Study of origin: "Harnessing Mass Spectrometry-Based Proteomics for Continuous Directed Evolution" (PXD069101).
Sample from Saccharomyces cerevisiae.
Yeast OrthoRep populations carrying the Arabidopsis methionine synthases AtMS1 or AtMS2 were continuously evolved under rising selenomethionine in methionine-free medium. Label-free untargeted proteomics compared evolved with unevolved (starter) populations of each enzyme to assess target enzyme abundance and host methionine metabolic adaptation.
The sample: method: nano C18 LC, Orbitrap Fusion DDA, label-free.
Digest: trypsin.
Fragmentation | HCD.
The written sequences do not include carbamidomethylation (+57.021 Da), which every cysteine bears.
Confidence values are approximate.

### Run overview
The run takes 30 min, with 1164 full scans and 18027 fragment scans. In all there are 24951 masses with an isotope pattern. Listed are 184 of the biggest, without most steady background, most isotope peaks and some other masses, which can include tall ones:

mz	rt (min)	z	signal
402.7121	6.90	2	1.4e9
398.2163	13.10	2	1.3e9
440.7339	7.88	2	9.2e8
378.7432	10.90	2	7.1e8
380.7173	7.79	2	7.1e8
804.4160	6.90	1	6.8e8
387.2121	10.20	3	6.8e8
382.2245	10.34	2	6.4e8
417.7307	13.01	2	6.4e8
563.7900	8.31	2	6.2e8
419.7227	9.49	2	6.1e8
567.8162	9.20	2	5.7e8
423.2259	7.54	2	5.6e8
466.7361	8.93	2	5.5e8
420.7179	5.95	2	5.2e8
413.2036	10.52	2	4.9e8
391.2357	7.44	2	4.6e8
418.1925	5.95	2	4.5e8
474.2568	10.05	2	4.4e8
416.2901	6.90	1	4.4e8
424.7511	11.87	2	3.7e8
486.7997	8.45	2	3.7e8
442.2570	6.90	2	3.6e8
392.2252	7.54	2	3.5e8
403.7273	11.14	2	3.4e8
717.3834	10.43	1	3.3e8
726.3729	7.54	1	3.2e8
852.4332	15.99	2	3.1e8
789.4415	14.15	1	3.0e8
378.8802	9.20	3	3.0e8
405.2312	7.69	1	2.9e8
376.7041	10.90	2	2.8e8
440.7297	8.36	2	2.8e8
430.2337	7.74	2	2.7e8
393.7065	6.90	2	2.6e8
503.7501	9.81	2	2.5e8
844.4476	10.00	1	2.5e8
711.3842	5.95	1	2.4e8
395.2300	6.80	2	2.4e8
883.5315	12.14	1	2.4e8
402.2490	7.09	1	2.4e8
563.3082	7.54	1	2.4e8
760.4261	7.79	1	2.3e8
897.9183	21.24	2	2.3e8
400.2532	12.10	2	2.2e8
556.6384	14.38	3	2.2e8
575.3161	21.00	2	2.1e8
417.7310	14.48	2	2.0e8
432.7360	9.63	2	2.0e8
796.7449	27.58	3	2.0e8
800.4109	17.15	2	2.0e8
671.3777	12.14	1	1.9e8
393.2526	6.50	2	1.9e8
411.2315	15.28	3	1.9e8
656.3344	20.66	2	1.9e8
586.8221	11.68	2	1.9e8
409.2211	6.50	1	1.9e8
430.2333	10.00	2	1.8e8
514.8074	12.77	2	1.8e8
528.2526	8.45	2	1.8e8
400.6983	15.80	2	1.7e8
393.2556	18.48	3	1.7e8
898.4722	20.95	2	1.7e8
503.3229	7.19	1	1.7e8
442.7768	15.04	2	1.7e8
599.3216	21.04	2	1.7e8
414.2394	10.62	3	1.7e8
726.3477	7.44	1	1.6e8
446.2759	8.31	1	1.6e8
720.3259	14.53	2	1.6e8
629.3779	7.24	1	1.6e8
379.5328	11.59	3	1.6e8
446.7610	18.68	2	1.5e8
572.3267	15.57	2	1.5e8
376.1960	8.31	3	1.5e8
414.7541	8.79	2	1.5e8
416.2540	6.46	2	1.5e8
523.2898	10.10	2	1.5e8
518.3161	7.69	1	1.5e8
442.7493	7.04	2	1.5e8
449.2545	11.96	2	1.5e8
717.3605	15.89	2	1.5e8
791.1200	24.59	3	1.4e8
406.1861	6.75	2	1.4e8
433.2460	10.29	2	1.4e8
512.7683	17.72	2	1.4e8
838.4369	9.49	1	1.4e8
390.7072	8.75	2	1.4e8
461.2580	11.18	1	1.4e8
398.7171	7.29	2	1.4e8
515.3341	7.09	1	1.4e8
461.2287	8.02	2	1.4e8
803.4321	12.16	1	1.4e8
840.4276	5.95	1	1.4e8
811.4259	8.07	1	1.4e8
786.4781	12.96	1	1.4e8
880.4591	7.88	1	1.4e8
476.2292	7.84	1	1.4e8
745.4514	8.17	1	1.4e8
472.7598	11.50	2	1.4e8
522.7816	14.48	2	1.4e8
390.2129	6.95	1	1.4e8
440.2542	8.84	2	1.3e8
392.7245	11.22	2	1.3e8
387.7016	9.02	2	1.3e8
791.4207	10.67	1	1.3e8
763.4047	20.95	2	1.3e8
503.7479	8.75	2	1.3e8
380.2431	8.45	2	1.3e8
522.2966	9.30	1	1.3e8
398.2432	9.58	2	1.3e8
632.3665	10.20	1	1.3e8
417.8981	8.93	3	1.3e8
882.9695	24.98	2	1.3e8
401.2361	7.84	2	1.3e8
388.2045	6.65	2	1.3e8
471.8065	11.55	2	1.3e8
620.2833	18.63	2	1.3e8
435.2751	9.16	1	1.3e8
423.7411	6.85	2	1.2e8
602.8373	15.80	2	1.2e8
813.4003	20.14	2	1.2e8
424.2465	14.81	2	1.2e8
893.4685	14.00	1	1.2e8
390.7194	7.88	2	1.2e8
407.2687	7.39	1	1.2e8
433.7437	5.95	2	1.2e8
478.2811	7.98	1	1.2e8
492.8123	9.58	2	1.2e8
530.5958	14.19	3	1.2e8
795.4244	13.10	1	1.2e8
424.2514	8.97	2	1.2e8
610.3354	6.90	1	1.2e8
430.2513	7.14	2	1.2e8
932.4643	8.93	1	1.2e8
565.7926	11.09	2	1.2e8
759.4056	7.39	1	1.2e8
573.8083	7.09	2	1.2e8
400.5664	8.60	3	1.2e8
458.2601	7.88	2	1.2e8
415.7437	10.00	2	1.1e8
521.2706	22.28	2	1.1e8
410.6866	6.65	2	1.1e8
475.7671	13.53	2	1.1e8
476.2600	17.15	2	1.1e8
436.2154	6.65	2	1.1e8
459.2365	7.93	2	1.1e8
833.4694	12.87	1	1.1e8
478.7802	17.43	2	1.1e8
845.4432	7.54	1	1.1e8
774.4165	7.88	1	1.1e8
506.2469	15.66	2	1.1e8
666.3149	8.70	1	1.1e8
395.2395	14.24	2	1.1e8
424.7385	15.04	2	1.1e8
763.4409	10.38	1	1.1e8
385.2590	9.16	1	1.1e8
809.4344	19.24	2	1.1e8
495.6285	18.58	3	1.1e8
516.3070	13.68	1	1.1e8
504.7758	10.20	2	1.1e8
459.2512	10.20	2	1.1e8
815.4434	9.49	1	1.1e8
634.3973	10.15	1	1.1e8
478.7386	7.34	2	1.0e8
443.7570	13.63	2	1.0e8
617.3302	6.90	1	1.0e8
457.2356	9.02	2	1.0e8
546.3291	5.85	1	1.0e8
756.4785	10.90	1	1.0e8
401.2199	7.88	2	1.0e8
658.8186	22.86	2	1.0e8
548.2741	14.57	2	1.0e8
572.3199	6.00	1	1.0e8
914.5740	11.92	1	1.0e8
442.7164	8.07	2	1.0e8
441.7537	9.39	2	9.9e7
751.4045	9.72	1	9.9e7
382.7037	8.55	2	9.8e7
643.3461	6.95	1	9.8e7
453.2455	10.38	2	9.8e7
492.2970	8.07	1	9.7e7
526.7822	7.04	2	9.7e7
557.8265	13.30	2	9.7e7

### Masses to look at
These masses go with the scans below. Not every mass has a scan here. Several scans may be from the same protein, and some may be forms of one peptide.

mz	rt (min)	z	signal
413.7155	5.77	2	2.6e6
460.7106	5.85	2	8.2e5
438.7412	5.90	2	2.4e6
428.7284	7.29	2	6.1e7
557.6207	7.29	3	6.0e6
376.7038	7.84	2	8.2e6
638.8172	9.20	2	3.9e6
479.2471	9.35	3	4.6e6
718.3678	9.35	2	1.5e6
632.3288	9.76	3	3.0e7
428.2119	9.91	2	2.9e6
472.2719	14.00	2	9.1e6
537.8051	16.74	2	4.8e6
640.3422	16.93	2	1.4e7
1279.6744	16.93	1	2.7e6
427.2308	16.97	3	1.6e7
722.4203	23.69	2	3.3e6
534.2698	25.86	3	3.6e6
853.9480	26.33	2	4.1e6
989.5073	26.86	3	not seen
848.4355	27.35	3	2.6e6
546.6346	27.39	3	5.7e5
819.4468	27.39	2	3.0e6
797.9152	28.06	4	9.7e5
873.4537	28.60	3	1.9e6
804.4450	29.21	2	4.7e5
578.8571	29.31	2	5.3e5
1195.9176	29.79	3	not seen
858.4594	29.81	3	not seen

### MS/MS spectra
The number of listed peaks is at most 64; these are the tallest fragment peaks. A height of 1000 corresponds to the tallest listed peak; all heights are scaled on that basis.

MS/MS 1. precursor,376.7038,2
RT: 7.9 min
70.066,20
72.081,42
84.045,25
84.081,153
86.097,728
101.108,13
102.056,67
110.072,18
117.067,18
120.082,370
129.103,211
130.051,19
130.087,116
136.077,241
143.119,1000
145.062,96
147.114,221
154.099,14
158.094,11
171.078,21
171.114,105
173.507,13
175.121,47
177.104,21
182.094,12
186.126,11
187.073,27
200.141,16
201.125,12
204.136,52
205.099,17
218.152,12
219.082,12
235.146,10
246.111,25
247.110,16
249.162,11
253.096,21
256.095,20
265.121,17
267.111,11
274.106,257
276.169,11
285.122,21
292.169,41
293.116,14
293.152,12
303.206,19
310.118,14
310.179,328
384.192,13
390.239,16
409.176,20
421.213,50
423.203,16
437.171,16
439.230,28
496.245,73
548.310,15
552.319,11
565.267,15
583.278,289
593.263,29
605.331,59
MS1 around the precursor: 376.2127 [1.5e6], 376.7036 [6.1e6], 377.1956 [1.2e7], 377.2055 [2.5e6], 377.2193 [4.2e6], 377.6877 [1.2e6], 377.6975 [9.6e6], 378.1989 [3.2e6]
Assignment: FGGTSVGK
Chance of being right: 99%
Assigned peaks:
- imm. V, 72.081
- imm. K-NH3, 84.081
- imm. K, 101.108
- imm. F, 120.082
- y1-H2O, 129.103
- y1-NH3, 130.087
- y1, 147.114
- a2, 177.104
- y2-H2O, 186.126
- y2, 204.136
- b2, 205.099
- y3, 303.206
- y4, 390.239
- y6, 548.310
- y7, 605.331

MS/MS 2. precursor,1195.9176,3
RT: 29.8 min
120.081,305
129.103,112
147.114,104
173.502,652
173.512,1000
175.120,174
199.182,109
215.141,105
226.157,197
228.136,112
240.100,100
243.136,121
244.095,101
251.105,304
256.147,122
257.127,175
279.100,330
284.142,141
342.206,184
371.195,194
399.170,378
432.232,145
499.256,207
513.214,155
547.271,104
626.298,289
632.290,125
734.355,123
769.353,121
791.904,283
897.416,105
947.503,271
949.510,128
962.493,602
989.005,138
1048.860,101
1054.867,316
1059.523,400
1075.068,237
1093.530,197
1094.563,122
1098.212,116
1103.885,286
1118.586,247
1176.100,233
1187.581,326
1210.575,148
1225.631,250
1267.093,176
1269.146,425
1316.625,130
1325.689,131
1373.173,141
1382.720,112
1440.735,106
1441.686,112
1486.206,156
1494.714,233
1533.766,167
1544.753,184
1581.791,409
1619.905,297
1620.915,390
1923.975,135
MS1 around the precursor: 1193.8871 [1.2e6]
Assignment: LEQQVNELVNSINSEYGNLNFSPVQHYYMR
Chance of being right: 90%
Assigned peaks:
- imm. F, 120.081
- y1, 175.120
- a2, 215.141
- b2, 243.136
- b3, 371.195
- b4, 499.256
- y8++, 547.271
- y4, 632.290
- y5, 769.353
- y6, 897.416
- y8, 1093.530
- y21++, 1267.093
- y22++, 1316.625
- y23++, 1373.173
- y11, 1441.686
- y25-NH3++, 1486.206
- y25++, 1494.714

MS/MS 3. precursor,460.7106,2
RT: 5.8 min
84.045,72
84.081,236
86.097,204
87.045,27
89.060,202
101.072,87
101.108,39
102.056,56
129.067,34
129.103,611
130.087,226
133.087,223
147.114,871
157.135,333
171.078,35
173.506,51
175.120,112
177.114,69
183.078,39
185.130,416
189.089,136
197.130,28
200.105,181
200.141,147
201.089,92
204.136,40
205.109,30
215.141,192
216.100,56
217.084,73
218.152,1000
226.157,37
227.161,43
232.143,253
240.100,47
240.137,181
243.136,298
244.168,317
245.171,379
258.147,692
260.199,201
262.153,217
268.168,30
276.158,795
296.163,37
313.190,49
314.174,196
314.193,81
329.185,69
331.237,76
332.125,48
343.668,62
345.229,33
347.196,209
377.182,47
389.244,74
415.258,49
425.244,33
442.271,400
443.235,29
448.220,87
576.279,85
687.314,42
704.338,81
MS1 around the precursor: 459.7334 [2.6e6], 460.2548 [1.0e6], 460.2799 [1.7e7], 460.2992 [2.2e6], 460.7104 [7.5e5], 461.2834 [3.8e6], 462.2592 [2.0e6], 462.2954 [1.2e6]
Assignment: SEQQADSR
Chance of being right: 90%
Assigned peaks:
- imm. E-H2O, 84.045
- imm. Q, 101.072
- imm. E, 102.056
- y1, 175.120
- a2, 189.089
- y4-NH3++, 216.100
- b2, 217.084
- y2, 262.153
- y6-H2O++, 343.668
- y3, 377.182
- y4, 448.220
- y5, 576.279
- y6-NH3, 687.314
- y6, 704.338

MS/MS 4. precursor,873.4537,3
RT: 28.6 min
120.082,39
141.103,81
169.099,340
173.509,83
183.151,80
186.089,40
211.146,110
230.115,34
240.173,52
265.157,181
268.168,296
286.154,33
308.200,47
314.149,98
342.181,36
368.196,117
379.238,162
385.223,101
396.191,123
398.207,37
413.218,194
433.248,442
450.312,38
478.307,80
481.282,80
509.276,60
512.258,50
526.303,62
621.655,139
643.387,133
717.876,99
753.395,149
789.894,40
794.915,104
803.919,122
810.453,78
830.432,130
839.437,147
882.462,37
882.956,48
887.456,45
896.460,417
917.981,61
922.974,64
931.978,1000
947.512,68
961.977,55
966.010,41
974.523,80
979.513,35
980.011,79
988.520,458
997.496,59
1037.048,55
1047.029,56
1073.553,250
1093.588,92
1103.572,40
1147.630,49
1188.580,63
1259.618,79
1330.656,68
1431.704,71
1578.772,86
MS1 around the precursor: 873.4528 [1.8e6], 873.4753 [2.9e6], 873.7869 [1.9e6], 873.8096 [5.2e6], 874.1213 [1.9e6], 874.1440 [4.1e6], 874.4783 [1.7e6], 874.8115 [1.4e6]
Assignment: AGANVIVAGTSVFTAADPHDVISFMK
Chance of being right: 99%
Assigned peaks:
- imm. F, 120.082
- int AGT, 230.115
- a4, 286.154
- b4, 314.149
- int GANV, 342.181
- a5, 385.223
- b5-NH3, 396.191
- b5, 413.218
- b6-NH3, 509.276
- y4, 512.258
- b6, 526.303
- y14++, 789.894
- y7, 839.437
- y18++, 961.977
- y20++, 1047.029
- y9, 1073.553
- y21++, 1103.572
- y10, 1188.580
- y11, 1259.618
- y12, 1330.656
- y13, 1431.704
- y14, 1578.772

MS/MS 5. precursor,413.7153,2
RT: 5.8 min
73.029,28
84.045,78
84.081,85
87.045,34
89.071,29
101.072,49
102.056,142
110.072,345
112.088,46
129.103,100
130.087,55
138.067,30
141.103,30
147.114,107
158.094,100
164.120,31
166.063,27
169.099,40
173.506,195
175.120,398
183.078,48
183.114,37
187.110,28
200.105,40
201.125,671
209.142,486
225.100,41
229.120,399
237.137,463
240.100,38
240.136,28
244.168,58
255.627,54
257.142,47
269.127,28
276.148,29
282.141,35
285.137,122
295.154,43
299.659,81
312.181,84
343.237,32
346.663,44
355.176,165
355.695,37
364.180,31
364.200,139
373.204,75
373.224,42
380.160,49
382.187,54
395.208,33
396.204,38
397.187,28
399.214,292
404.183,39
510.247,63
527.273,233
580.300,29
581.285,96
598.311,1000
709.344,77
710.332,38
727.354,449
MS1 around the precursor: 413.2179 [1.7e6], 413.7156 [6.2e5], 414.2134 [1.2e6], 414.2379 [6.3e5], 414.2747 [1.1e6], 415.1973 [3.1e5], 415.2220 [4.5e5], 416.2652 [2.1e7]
Assignment: VEAQSHR
Chance of being right: 99%
Assigned peaks:
- imm. E-H2O, 84.045
- imm. Q, 101.072
- imm. E, 102.056
- imm. H, 110.072
- imm. R-NH3, 112.088
- y1-NH3, 158.094
- y1, 175.120
- int AQ, 200.105
- a2, 201.125
- int SH, 225.100
- b2, 229.120
- y4-NH3++, 255.627
- y2-NH3, 295.154
- y5++, 299.659
- y2, 312.181
- y6-H2O++, 355.176
- y6++, 364.180
- y3-NH3, 382.187
- y3, 399.214
- y4-NH3, 510.247
- y4, 527.273
- y5-H2O, 580.300
- y5-NH3, 581.285
- y5, 598.311
- y6-H2O, 709.344
- y6-NH3, 710.332
- y6, 727.354

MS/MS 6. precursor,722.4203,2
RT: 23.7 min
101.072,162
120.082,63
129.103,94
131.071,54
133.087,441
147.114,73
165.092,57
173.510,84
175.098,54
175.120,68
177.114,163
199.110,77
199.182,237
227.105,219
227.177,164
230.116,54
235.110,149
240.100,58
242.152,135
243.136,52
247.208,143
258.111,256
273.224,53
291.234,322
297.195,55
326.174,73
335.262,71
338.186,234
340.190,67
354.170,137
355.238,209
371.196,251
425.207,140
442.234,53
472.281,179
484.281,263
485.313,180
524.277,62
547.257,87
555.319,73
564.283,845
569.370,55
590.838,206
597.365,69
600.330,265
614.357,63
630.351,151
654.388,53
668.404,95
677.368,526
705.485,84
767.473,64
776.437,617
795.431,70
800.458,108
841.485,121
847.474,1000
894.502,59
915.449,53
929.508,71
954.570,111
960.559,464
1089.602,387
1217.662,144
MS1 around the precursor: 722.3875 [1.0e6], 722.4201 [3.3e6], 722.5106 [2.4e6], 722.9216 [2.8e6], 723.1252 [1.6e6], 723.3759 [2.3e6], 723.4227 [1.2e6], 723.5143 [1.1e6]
Assignment: LLQELAVIPEYR
Chance of being right: 99%
Assigned peaks:
- imm. Q, 101.072
- y1, 175.120
- int PE-CO, 199.110
- a2, 199.182
- int PE, 227.105
- b2, 227.177
- int QE-CO, 230.116
- int QE-H2O, 240.100
- int LQ, 242.152
- int EL, 243.136
- int QE, 258.111
- y2, 338.186
- int IPE, 340.190
- b3, 355.238
- int LQE, 371.196
- int QELA, 442.234
- b4, 484.281
- y4-NH3, 547.257
- y4, 564.283
- a5, 569.370
- b5, 597.365
- y10-H2O++, 600.330
- b6, 668.404
- y5, 677.368
- b7, 767.473
- y6, 776.437
- y7, 847.474
- y8, 960.559
- y9, 1089.602
- y10, 1217.662
Apparently also in the isolation window: SDDTPAKPSSSGMKPFLTLEGISAPLDK (4+), giving y1 147.114, y4 472.281, y6 630.351, y8 800.458, y9 929.508

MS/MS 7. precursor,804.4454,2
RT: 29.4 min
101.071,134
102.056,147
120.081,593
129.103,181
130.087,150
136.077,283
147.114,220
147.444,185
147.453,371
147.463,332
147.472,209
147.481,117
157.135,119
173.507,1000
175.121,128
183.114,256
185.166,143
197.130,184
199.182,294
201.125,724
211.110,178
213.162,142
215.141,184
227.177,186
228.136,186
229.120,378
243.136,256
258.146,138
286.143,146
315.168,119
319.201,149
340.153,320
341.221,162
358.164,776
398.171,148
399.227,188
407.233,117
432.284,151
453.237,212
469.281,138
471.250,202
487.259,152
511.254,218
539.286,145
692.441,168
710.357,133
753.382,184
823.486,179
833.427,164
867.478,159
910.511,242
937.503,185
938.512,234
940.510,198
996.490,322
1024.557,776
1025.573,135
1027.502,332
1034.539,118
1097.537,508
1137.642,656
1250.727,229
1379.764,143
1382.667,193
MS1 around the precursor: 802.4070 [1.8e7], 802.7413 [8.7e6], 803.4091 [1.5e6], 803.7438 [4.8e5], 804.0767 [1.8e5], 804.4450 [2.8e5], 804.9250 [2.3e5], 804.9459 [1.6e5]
Assignment: EVEIINSMFLLTAK
Chance of being right: 99%
Assigned peaks:
- a1, 102.056
- imm. F, 120.081
- y1-H2O, 129.103
- y1-NH3, 130.087
- y1, 147.114
- int LT-H2O, 197.130
- int II-CO, 199.182
- a2, 201.125
- b2-H2O, 211.110
- int LT, 215.141
- int II, 227.177
- int IN, 228.136
- b2, 229.120
- int EI, 243.136
- int INS, 315.168
- y3, 319.201
- b3-H2O, 340.153
- int IIN, 341.221
- b3, 358.164
- y4, 432.284
- b4-H2O, 453.237
- b4, 471.250
- y6, 692.441
- y7, 823.486
- y8, 910.511
- y9, 1024.557
- y10, 1137.642
- y11, 1250.727
- y12, 1379.764

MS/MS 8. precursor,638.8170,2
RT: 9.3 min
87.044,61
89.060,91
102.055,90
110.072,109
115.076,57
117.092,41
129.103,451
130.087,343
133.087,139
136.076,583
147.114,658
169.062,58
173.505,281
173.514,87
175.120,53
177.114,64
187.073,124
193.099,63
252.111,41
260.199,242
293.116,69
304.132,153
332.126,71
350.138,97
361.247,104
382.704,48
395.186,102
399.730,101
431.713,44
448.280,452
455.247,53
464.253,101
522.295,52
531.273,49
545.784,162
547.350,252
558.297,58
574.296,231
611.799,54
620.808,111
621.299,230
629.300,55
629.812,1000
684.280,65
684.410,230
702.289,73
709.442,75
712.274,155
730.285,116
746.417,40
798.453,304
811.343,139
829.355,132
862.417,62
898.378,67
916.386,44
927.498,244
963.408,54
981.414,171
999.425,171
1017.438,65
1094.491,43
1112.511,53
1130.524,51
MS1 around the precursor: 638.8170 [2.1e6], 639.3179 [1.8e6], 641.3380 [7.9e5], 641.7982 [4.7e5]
Assignment: EGYENHVSTLK
Chance of being right: 99%
Assigned peaks:
- a1, 102.055
- imm. H, 110.072
- y1-H2O, 129.103
- y1-NH3, 130.087
- imm. Y, 136.076
- y1, 147.114
- b2-H2O, 169.062
- b2, 187.073
- int NH, 252.111
- y2, 260.199
- int YE, 293.116
- b3-H2O, 332.126
- b3, 350.138
- y3, 361.247
- y7++, 399.730
- y4, 448.280
- y8-H2O++, 455.247
- y8++, 464.253
- y9++, 545.784
- y5, 547.350
- y10++, 574.296
- p-H2O++, 629.812
- y6, 684.410
- a6, 702.289
- b6-H2O, 712.274
- b6, 730.285
- y7, 798.453
- b7-H2O, 811.343
- b7, 829.355
- b8-H2O, 898.378
- b8, 916.386
- y8, 927.498
- b9-H2O, 999.425
- b9, 1017.438
- b10-H2O, 1112.511
- b10, 1130.524

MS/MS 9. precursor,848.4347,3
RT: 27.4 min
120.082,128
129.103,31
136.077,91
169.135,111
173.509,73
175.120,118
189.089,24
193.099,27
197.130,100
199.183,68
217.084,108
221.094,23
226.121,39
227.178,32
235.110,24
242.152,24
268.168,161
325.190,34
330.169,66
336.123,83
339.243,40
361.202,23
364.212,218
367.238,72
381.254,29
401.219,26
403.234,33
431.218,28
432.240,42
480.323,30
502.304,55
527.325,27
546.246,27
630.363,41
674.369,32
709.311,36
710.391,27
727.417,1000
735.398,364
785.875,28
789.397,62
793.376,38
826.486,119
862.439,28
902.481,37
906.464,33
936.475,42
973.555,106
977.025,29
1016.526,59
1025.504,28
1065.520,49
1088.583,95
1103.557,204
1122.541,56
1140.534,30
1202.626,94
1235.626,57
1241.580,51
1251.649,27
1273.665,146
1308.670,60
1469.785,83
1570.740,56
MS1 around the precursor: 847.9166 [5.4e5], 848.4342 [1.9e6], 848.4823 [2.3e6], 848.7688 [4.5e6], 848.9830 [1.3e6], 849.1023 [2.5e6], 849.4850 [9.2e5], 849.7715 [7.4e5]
Assignment: TDITDYKVEGIGYDFVPQVLDR
Chance of being right: 99%
Assigned peaks:
- imm. F, 120.082
- imm. Y, 136.077
- int VP-CO, 169.135
- y1, 175.120
- a2, 189.089
- int GY-CO, 193.099
- int VP, 197.130
- b2, 217.084
- int GY, 221.094
- int PQ, 226.121
- int VPQ, 325.190
- b3, 330.169
- int GYD, 336.123
- y6++, 364.212
- y3, 403.234
- b4, 431.218
- y4, 502.304
- b5, 546.246
- y5, 630.363
- b6, 709.311
- y6-NH3, 710.391
- y6, 727.417
- b14++, 785.875
- y7, 826.486
- b8, 936.475
- y8, 973.555
- b9, 1065.520
- y9, 1088.583
- b10, 1122.541
- b11, 1235.626
- y10, 1251.649
- y11, 1308.670
- b14, 1570.740

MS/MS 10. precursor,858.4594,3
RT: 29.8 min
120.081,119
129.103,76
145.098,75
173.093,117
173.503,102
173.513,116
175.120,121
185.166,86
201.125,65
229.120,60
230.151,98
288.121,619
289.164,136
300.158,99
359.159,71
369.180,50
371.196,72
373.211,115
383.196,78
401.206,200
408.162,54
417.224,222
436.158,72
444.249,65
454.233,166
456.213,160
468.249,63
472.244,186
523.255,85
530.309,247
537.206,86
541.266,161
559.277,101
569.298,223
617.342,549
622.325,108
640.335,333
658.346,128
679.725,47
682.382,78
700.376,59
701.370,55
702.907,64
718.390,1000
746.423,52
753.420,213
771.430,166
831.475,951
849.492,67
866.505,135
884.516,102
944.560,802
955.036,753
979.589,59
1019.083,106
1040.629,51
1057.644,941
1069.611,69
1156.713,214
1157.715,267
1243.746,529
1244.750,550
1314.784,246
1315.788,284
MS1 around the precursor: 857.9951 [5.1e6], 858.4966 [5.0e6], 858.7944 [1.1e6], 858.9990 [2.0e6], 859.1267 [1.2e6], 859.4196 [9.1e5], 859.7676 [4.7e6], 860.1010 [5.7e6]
Assignment: (+42.01)-MDFTKPETVLNLQNIRDELVR
Chance of being right: 60%
Assigned peaks:
- imm. F, 120.081
- y1, 175.120
- a3, 408.162
- b3, 436.158
- b4, 537.206
- y16++, 955.036
- y17++, 1019.083
- y18++, 1069.611

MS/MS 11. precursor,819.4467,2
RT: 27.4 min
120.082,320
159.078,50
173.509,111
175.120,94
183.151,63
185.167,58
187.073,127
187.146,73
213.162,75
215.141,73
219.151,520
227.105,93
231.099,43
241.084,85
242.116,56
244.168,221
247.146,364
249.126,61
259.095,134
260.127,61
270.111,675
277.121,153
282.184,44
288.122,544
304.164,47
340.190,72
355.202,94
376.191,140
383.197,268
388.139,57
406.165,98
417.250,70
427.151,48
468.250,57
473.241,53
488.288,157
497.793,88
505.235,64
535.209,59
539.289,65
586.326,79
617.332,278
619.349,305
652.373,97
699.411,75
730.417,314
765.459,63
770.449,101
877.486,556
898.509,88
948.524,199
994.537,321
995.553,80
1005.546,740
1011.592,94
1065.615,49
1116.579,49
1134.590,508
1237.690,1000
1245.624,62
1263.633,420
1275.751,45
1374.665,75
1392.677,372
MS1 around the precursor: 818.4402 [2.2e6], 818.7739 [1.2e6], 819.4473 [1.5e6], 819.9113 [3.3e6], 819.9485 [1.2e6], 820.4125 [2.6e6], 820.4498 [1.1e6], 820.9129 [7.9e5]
Assignment: DATIPELQALLNDPK
Chance of being right: 99%
Assigned peaks:
- a2, 159.078
- b2, 187.073
- y2, 244.168
- a3, 260.127
- b3-H2O, 270.111
- b3, 288.122
- int IPE, 340.190
- b4-H2O, 383.197
- int PELQ, 468.250
- y4, 473.241
- int PELQA, 539.289
- y5, 586.326
- y11++, 619.349
- int PELQAL, 652.373
- y6, 699.411
- y7, 770.449
- y8, 898.509
- y9, 1011.592
- y11, 1237.690

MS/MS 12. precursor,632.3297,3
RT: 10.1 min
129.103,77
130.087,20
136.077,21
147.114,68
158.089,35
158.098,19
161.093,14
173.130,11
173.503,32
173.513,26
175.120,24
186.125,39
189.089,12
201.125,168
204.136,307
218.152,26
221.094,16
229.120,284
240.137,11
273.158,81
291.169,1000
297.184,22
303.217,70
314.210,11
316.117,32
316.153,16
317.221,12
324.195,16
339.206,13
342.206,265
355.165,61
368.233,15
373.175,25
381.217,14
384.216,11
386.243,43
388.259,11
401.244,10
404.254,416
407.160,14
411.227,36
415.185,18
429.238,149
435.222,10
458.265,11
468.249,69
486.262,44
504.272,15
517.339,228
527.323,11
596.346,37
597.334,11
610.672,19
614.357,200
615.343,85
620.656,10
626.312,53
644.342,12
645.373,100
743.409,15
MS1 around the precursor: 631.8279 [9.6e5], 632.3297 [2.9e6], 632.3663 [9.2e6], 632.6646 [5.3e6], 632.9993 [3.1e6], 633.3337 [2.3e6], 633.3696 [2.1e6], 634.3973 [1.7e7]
Assignment: unidentified

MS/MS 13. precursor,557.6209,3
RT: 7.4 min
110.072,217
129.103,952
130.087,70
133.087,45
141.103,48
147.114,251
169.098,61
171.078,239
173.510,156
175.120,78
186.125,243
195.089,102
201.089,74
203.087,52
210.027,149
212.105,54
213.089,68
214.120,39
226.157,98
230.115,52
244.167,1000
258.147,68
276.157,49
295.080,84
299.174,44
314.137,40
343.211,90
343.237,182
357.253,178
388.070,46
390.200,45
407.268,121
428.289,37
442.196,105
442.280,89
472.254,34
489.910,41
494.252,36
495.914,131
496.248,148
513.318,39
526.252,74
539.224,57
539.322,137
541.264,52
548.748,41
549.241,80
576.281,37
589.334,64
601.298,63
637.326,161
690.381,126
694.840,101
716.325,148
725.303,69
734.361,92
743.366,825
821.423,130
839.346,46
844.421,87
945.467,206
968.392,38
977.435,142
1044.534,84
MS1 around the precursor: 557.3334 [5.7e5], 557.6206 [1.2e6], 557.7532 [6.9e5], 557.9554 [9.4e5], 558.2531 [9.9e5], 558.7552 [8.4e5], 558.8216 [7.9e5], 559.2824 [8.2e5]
Assignment: GKPDTQVTKDEEPAR
Chance of being right: 99%
Assigned peaks:
- b3-H2O++, 133.087
- b2-NH3, 169.098
- y1, 175.120
- b2, 186.125
- int PDT, 314.137
- y3, 343.211
- int PDTQ, 442.196
- y4, 472.254
- y13+++, 495.914
- y13+++ 13C, 496.248
- int PDTQV, 541.264
- y5, 601.298
- y11++, 637.326
- y12++, 694.840
- y6, 716.325
- y13-H2O++, 734.361
- y13++, 743.366
- y7, 844.421
- y8, 945.467
- y9, 1044.534
Apparently also in the isolation window: HGQSEWNEK (2+), giving y1 147.114, b2 195.089, y2 276.157, y3 390.200, b5 539.224, y4 576.281, b6 725.303, b7 839.346, b8 968.392, y8 977.435

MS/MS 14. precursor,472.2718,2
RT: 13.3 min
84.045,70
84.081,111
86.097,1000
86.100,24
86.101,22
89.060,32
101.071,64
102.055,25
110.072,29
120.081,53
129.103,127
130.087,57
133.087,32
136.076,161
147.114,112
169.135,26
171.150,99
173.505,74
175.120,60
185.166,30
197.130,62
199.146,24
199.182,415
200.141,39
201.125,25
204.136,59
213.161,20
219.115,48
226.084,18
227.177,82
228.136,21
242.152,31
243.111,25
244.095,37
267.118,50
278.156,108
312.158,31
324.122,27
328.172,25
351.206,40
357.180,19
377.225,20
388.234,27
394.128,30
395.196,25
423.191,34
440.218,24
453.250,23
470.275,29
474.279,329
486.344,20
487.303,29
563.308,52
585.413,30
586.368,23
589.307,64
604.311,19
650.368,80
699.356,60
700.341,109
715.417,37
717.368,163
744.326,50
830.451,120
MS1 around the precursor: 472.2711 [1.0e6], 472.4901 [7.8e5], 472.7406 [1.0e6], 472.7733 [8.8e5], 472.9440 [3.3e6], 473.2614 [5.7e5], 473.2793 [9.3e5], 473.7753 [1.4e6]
Assignment: LLQDPVMK
Chance of being right: 99%
Assigned peaks:
- imm. Q-NH3, 84.045
- imm. K-NH3, 84.081
- imm. L/I, 86.097
- imm. Q, 101.071
- y1-H2O, 129.103
- y1-NH3, 130.087
- y1, 147.114
- int PV-CO, 169.135
- int PV, 197.130
- a2, 199.182
- b2, 227.177
- int LQ, 242.152
- int QD, 244.095
- y2, 278.156
- int DPV, 312.158
- int PVM, 328.172
- int LQD, 357.180
- y3, 377.225
- int QDPV, 440.218
- y4, 474.279
- y5, 589.307
- y6-H2O, 699.356
- y6-NH3, 700.341
- y6, 717.368
- y7, 830.451

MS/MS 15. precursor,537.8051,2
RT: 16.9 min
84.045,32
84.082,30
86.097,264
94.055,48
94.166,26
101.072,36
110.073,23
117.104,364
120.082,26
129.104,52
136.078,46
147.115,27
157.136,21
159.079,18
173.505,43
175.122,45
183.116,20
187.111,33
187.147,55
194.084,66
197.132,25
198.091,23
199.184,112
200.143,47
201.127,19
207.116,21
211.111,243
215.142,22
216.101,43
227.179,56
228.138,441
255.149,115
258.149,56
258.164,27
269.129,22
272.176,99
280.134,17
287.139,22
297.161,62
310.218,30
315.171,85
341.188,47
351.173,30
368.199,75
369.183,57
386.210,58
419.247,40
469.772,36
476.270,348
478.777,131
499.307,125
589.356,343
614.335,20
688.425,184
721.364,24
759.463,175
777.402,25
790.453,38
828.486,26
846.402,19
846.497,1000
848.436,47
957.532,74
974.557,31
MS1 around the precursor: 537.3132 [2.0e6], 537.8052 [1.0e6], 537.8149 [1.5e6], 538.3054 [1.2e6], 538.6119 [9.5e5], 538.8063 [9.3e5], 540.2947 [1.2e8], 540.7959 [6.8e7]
Assignment: LLAYDPINR
Chance of being right: 90%
Assigned peaks:
- imm. L/I, 86.097
- imm. Y, 136.078
- y1, 175.122
- a2, 199.184
- b2, 227.179
- y4, 499.307
- y5, 614.335
- y6, 777.402
- y7, 848.436

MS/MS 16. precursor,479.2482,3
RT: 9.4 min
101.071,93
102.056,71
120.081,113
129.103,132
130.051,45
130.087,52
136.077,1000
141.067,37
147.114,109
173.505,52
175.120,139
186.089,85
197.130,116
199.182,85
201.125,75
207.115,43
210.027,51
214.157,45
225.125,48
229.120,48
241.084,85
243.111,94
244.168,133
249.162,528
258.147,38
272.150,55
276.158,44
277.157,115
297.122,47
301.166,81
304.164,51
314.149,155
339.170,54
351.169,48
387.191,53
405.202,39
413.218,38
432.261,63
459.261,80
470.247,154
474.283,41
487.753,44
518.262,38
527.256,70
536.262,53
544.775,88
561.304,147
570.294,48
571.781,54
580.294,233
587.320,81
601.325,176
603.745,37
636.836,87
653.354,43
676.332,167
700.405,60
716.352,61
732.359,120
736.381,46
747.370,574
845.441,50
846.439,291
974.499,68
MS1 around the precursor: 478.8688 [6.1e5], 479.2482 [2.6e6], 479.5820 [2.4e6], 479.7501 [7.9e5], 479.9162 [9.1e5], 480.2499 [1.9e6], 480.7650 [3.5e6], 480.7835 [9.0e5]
Assignment: YLANQVADEKER
Chance of being right: 99%
Assigned peaks:
- imm. Q, 101.071
- imm. E, 102.056
- imm. Y, 136.077
- y1, 175.120
- int AN, 186.089
- int NQ, 243.111
- a2, 249.162
- int EK, 258.147
- y4-H2O++, 272.150
- b2, 277.157
- y2, 304.164
- int ANQ, 314.149
- int EKE, 387.191
- int ANQV, 413.218
- y3, 432.261
- y8++, 487.753
- y9-NH3++, 536.262
- y9++, 544.775
- y4, 561.304
- y10-NH3++, 571.781
- y10++, 580.294
- y11++, 636.836
- y5, 676.332
- y6, 747.370
- y7, 846.439
- y8, 974.499

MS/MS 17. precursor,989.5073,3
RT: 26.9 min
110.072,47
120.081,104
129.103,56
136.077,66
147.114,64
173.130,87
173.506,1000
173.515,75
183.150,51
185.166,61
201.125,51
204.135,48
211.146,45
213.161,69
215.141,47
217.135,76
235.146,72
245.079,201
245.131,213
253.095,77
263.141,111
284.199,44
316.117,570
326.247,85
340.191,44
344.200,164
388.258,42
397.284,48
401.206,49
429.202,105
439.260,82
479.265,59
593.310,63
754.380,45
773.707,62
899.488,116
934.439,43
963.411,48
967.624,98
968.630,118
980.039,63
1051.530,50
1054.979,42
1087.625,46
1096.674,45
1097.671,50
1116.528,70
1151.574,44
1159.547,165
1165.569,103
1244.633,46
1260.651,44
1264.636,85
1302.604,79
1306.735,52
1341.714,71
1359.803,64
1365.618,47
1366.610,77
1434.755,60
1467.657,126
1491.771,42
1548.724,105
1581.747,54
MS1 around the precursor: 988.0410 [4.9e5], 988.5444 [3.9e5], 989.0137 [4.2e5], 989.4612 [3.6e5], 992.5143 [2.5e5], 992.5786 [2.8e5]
Assignment: HDIINAGNQSEVNPHLIFDNFTTALGK isolated at M+1
Chance of being right: 80%
Assigned peaks:
- imm. H, 110.072
- imm. F, 120.081
- y1-H2O, 129.103
- y1, 147.114
- y2, 204.135
- b2, 253.095
- y4, 388.258
- b4, 479.265
- b5, 593.310
- y21++, 1151.574

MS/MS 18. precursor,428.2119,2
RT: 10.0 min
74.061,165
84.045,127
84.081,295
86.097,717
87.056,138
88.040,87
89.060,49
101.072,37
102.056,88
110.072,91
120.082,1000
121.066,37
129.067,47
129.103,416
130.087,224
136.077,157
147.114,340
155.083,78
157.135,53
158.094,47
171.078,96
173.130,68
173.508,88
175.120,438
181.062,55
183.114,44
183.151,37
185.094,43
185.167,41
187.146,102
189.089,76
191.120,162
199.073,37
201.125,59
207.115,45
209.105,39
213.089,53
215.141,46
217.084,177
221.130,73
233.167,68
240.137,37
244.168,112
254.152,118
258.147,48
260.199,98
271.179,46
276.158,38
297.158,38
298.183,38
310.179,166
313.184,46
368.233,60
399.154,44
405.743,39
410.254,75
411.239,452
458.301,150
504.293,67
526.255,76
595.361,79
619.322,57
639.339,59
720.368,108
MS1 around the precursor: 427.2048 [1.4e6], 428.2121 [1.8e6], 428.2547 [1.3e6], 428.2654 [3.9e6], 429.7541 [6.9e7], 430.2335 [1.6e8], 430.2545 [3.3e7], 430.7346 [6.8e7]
Assignment: TDITDYK
Chance of being right: 98%
Assigned peaks:
- a1, 74.061
- imm. K-NH3, 84.081
- imm. L/I, 86.097
- imm. D, 88.040
- y1-H2O, 129.103
- y1-NH3, 130.087
- imm. Y, 136.077
- y1, 147.114
- a2, 189.089
- b2-H2O, 199.073
- b2, 217.084
- y2, 310.179
- y4, 526.255
- y5, 639.339

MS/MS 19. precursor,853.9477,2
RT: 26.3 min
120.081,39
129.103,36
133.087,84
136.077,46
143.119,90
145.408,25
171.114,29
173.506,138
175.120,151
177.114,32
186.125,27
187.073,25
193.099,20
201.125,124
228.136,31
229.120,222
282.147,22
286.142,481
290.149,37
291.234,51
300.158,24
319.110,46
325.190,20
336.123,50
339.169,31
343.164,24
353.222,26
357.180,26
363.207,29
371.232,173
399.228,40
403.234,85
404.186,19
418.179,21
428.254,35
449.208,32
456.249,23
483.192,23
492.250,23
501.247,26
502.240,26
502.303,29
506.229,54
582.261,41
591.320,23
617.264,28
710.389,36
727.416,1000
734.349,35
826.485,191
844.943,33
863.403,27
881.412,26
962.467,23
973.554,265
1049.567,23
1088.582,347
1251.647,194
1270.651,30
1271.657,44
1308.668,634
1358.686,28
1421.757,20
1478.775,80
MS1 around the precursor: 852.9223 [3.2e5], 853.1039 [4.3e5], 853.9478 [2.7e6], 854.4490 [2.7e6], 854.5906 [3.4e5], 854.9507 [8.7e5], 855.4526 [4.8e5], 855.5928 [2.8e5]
Against scan 9, this peptide measures about 836.40 Da lighter. The peaks in common include that scan's y3, y4, y6, y7, y8, y9, y10 and y11. Shifted by that mass: scan 9's b9 to 229.120 (b2 here), b10 to 286.142 (b3 here), b11 to 399.228 (b4 here).
Assignment: VEGIGYDFVPQVLDR
Chance of being right: 99%
Assigned peaks:
- imm. F, 120.081
- imm. Y, 136.077
- int GI-CO, 143.119
- int GI, 171.114
- y1, 175.120
- int EG, 187.073
- a2, 201.125
- int QV, 228.136
- b2, 229.120
- int EGI-H2O, 282.147
- b3, 286.142
- y2, 290.149
- int EGI, 300.158
- int VPQ, 325.190
- int GYD, 336.123
- int EGIG, 357.180
- a4, 371.232
- b4, 399.228
- y3, 403.234
- a5, 428.254
- int IGYD, 449.208
- b5, 456.249
- int GYDF, 483.192
- y4, 502.303
- y6-NH3, 710.389
- y6, 727.416
- y7, 826.485
- p-H2O++, 844.943
- b8-H2O, 863.403
- b8, 881.412
- b9-H2O, 962.467
- y8, 973.554
- y9, 1088.582
- y10, 1251.647
- y11, 1308.668
- y12, 1421.757
- y13, 1478.775

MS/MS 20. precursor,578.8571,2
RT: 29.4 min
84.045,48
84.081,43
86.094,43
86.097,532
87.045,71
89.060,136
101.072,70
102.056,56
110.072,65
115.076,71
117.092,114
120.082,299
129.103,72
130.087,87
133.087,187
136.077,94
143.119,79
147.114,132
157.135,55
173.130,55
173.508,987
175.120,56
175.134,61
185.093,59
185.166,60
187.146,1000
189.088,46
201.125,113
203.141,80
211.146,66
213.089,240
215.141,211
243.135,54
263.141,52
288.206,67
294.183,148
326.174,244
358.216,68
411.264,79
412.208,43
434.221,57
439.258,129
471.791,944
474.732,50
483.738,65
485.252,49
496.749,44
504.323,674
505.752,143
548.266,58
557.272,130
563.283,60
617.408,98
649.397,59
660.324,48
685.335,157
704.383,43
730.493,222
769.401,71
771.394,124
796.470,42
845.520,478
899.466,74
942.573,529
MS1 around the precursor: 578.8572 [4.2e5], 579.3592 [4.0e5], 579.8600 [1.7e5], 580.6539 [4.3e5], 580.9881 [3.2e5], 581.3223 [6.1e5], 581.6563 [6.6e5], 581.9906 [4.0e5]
Assignment: TLPDLLPLFK
Chance of being right: 99%
Assigned peaks:
- imm. K-NH3, 84.081
- imm. L/I, 86.097
- imm. F, 120.082
- y1-H2O, 129.103
- y1-NH3, 130.087
- y1, 147.114
- int PD-CO, 185.093
- a2, 187.146
- int LP, 211.146
- int PD, 213.089
- b2, 215.141
- y2, 294.183
- int LPD, 326.174
- int PLF, 358.216
- int LPDL, 439.258
- y8++, 471.791
- y4, 504.323
- y5, 617.408
- int PDLLPL, 649.397
- y6, 730.493
- y7, 845.520
- y8, 942.573

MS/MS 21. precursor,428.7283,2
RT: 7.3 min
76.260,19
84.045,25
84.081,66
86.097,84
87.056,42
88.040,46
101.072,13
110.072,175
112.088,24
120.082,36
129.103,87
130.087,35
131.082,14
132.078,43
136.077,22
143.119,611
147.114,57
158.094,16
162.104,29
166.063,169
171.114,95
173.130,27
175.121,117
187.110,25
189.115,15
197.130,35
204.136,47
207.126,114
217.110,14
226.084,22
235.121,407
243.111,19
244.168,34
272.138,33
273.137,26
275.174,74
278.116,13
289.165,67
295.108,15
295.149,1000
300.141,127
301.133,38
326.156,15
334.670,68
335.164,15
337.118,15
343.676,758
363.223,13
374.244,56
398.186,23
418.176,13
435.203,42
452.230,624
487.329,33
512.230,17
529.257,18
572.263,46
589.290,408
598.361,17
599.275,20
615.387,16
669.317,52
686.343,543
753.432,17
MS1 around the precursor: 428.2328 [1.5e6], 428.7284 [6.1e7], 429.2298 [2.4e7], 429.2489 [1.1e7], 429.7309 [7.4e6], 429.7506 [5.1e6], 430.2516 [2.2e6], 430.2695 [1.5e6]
Assignment: AVPHYNR
Chance of being right: 99%
Assigned peaks:
- imm. N, 87.056
- imm. H, 110.072
- imm. R-NH3, 112.088
- imm. Y, 136.077
- a2, 143.119
- y1-NH3, 158.094
- b2, 171.114
- y1, 175.121
- int VP, 197.130
- int PH-CO, 207.126
- int PH, 235.121
- y2-NH3, 272.138
- int HY-CO, 273.137
- int YN, 278.116
- y2, 289.165
- y4++, 295.149
- int HY, 301.133
- y5-NH3++, 335.164
- y5++, 343.676
- int PHY, 398.186
- y3-NH3, 435.203
- y3, 452.230
- int PHYN, 512.230
- y4-NH3, 572.263
- y4, 589.290
- y5-NH3, 669.317
- y5, 686.343

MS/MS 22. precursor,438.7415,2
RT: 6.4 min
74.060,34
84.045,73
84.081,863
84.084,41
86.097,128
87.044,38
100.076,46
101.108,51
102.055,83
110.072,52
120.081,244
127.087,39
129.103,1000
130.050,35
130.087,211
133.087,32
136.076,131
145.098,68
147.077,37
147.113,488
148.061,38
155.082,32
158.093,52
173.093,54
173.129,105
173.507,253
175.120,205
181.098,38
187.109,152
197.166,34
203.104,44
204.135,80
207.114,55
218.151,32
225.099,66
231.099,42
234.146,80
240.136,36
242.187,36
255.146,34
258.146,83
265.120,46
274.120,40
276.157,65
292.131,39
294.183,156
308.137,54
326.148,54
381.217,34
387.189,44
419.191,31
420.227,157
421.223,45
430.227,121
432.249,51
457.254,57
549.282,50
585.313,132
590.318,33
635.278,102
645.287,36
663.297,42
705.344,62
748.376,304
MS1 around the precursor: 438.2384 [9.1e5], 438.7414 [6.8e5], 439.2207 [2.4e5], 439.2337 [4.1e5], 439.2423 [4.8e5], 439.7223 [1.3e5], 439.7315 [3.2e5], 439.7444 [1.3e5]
Assignment: KLTEEEK
Chance of being right: 80%
Alternatives: KYQANPR, probability 5%
The fragments do not clearly separate these candidates.
Assigned peaks (top candidate):
- imm. T, 74.060
- imm. E-H2O, 84.045
- imm. K-NH3, 84.081
- imm. L/I, 86.097
- a1, 101.108
- imm. E, 102.055
- y1-H2O, 129.103
- y1-NH3, 130.087
- y1, 147.113
- b2, 242.187
- y2-H2O, 258.146
- y2, 276.157
- y3-H2O, 387.189
- p-NH3++, 430.227
- y6, 748.376

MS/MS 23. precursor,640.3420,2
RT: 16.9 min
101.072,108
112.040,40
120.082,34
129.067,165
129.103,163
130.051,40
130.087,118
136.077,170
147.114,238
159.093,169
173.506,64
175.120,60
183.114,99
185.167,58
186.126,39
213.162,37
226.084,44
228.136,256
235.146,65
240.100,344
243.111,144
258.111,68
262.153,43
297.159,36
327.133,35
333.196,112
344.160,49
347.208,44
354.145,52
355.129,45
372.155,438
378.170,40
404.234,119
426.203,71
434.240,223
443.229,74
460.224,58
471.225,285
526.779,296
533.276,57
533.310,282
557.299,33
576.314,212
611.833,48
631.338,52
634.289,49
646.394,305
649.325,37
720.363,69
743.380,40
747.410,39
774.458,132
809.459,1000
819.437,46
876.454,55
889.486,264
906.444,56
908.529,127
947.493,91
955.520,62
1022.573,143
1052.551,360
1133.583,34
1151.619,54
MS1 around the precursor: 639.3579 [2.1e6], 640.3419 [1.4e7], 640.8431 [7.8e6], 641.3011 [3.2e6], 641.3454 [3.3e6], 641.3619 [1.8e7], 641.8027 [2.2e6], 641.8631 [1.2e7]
Assignment: (+42.01)-SQNVYIVSTAR
Chance of being right: 99%
Assigned peaks:
- imm. Q, 101.072
- b1, 130.051
- imm. Y, 136.077
- y1, 175.120
- int IV-CO, 185.167
- int IV, 213.162
- b2-H2O, 240.100
- int QN, 243.111
- b2, 258.111
- a3, 344.160
- y3, 347.208
- b3-H2O, 354.145
- b3-NH3, 355.129
- b3, 372.155
- y4, 434.240
- a4, 443.229
- b4, 471.225
- y5, 533.310
- p-H2O++, 631.338
- b5, 634.289
- y6, 646.394
- y7, 809.459
- y8, 908.529
- y9, 1022.573

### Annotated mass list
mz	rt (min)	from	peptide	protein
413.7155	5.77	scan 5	VEAQSHR	PRE6
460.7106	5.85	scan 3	SEQQADSR	CYS4
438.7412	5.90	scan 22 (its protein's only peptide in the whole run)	KLTEEEK (uncertain)	RKM4, if the peptide is right (rests on one peptide)
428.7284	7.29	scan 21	AVPHYNR	RPL25
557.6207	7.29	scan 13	GKPDTQVTKDEEPAR	ERG10
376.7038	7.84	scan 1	FGGTSVGK	HOM3
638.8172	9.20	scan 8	EGYENHVSTLK	TRP2
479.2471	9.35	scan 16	YLANQVADEKER	TEF4
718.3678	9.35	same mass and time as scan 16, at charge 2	YLANQVADEKER	TEF4
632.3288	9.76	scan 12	not assigned	-
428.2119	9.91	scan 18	TDITDYK	CYS4
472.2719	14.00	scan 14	LLQDPVMK	PTC2
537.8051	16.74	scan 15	LLAYDPINR	CDC28
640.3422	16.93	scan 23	(+42.01)-SQNVYIVSTAR	ERG10
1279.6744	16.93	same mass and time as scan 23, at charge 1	(+42.01)-SQNVYIVSTAR	ERG10
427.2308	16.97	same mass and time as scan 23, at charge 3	(+42.01)-SQNVYIVSTAR	ERG10
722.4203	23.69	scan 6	LLQELAVIPEYR	VMA13
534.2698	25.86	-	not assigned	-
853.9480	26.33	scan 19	VEGIGYDFVPQVLDR	CYS4
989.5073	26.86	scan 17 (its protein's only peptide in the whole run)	HDIINAGNQSEVNPHLIFDNFTTALGK isolated at M+1 (uncertain)	IMP4, if the peptide is right (rests on one peptide)
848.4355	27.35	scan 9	TDITDYKVEGIGYDFVPQVLDR	CYS4
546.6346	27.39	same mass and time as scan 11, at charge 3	DATIPELQALLNDPK	LIA1
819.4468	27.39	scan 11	DATIPELQALLNDPK	LIA1
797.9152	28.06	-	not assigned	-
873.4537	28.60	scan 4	AGANVIVAGTSVFTAADPHDVISFMK	RPE1
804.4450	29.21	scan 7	EVEIINSMFLLTAK	OLA1
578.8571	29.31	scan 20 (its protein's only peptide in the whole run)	TLPDLLPLFK	RSC9 (rests on one peptide)
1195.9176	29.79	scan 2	LEQQVNELVNSINSEYGNLNFSPVQHYYMR	TPS2
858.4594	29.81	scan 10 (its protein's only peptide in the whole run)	(+42.01)-MDFTKPETVLNLQNIRDELVR (uncertain)	ARO7, if the peptide is right (rests on one peptide)

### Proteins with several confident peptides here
- Scans 3, 9, 18 and 19: 4 peptides of Cystathionine beta-synthase (CYS4, P32582). These scans cover residues 4-11 and 236-257 of its 507 residues.
- Scans 13 and 23: 2 peptides of Acetyl-CoA acetyltransferase (ERG10, P41338). These scans cover residues 2-12 and 212-226 of its 398 residues.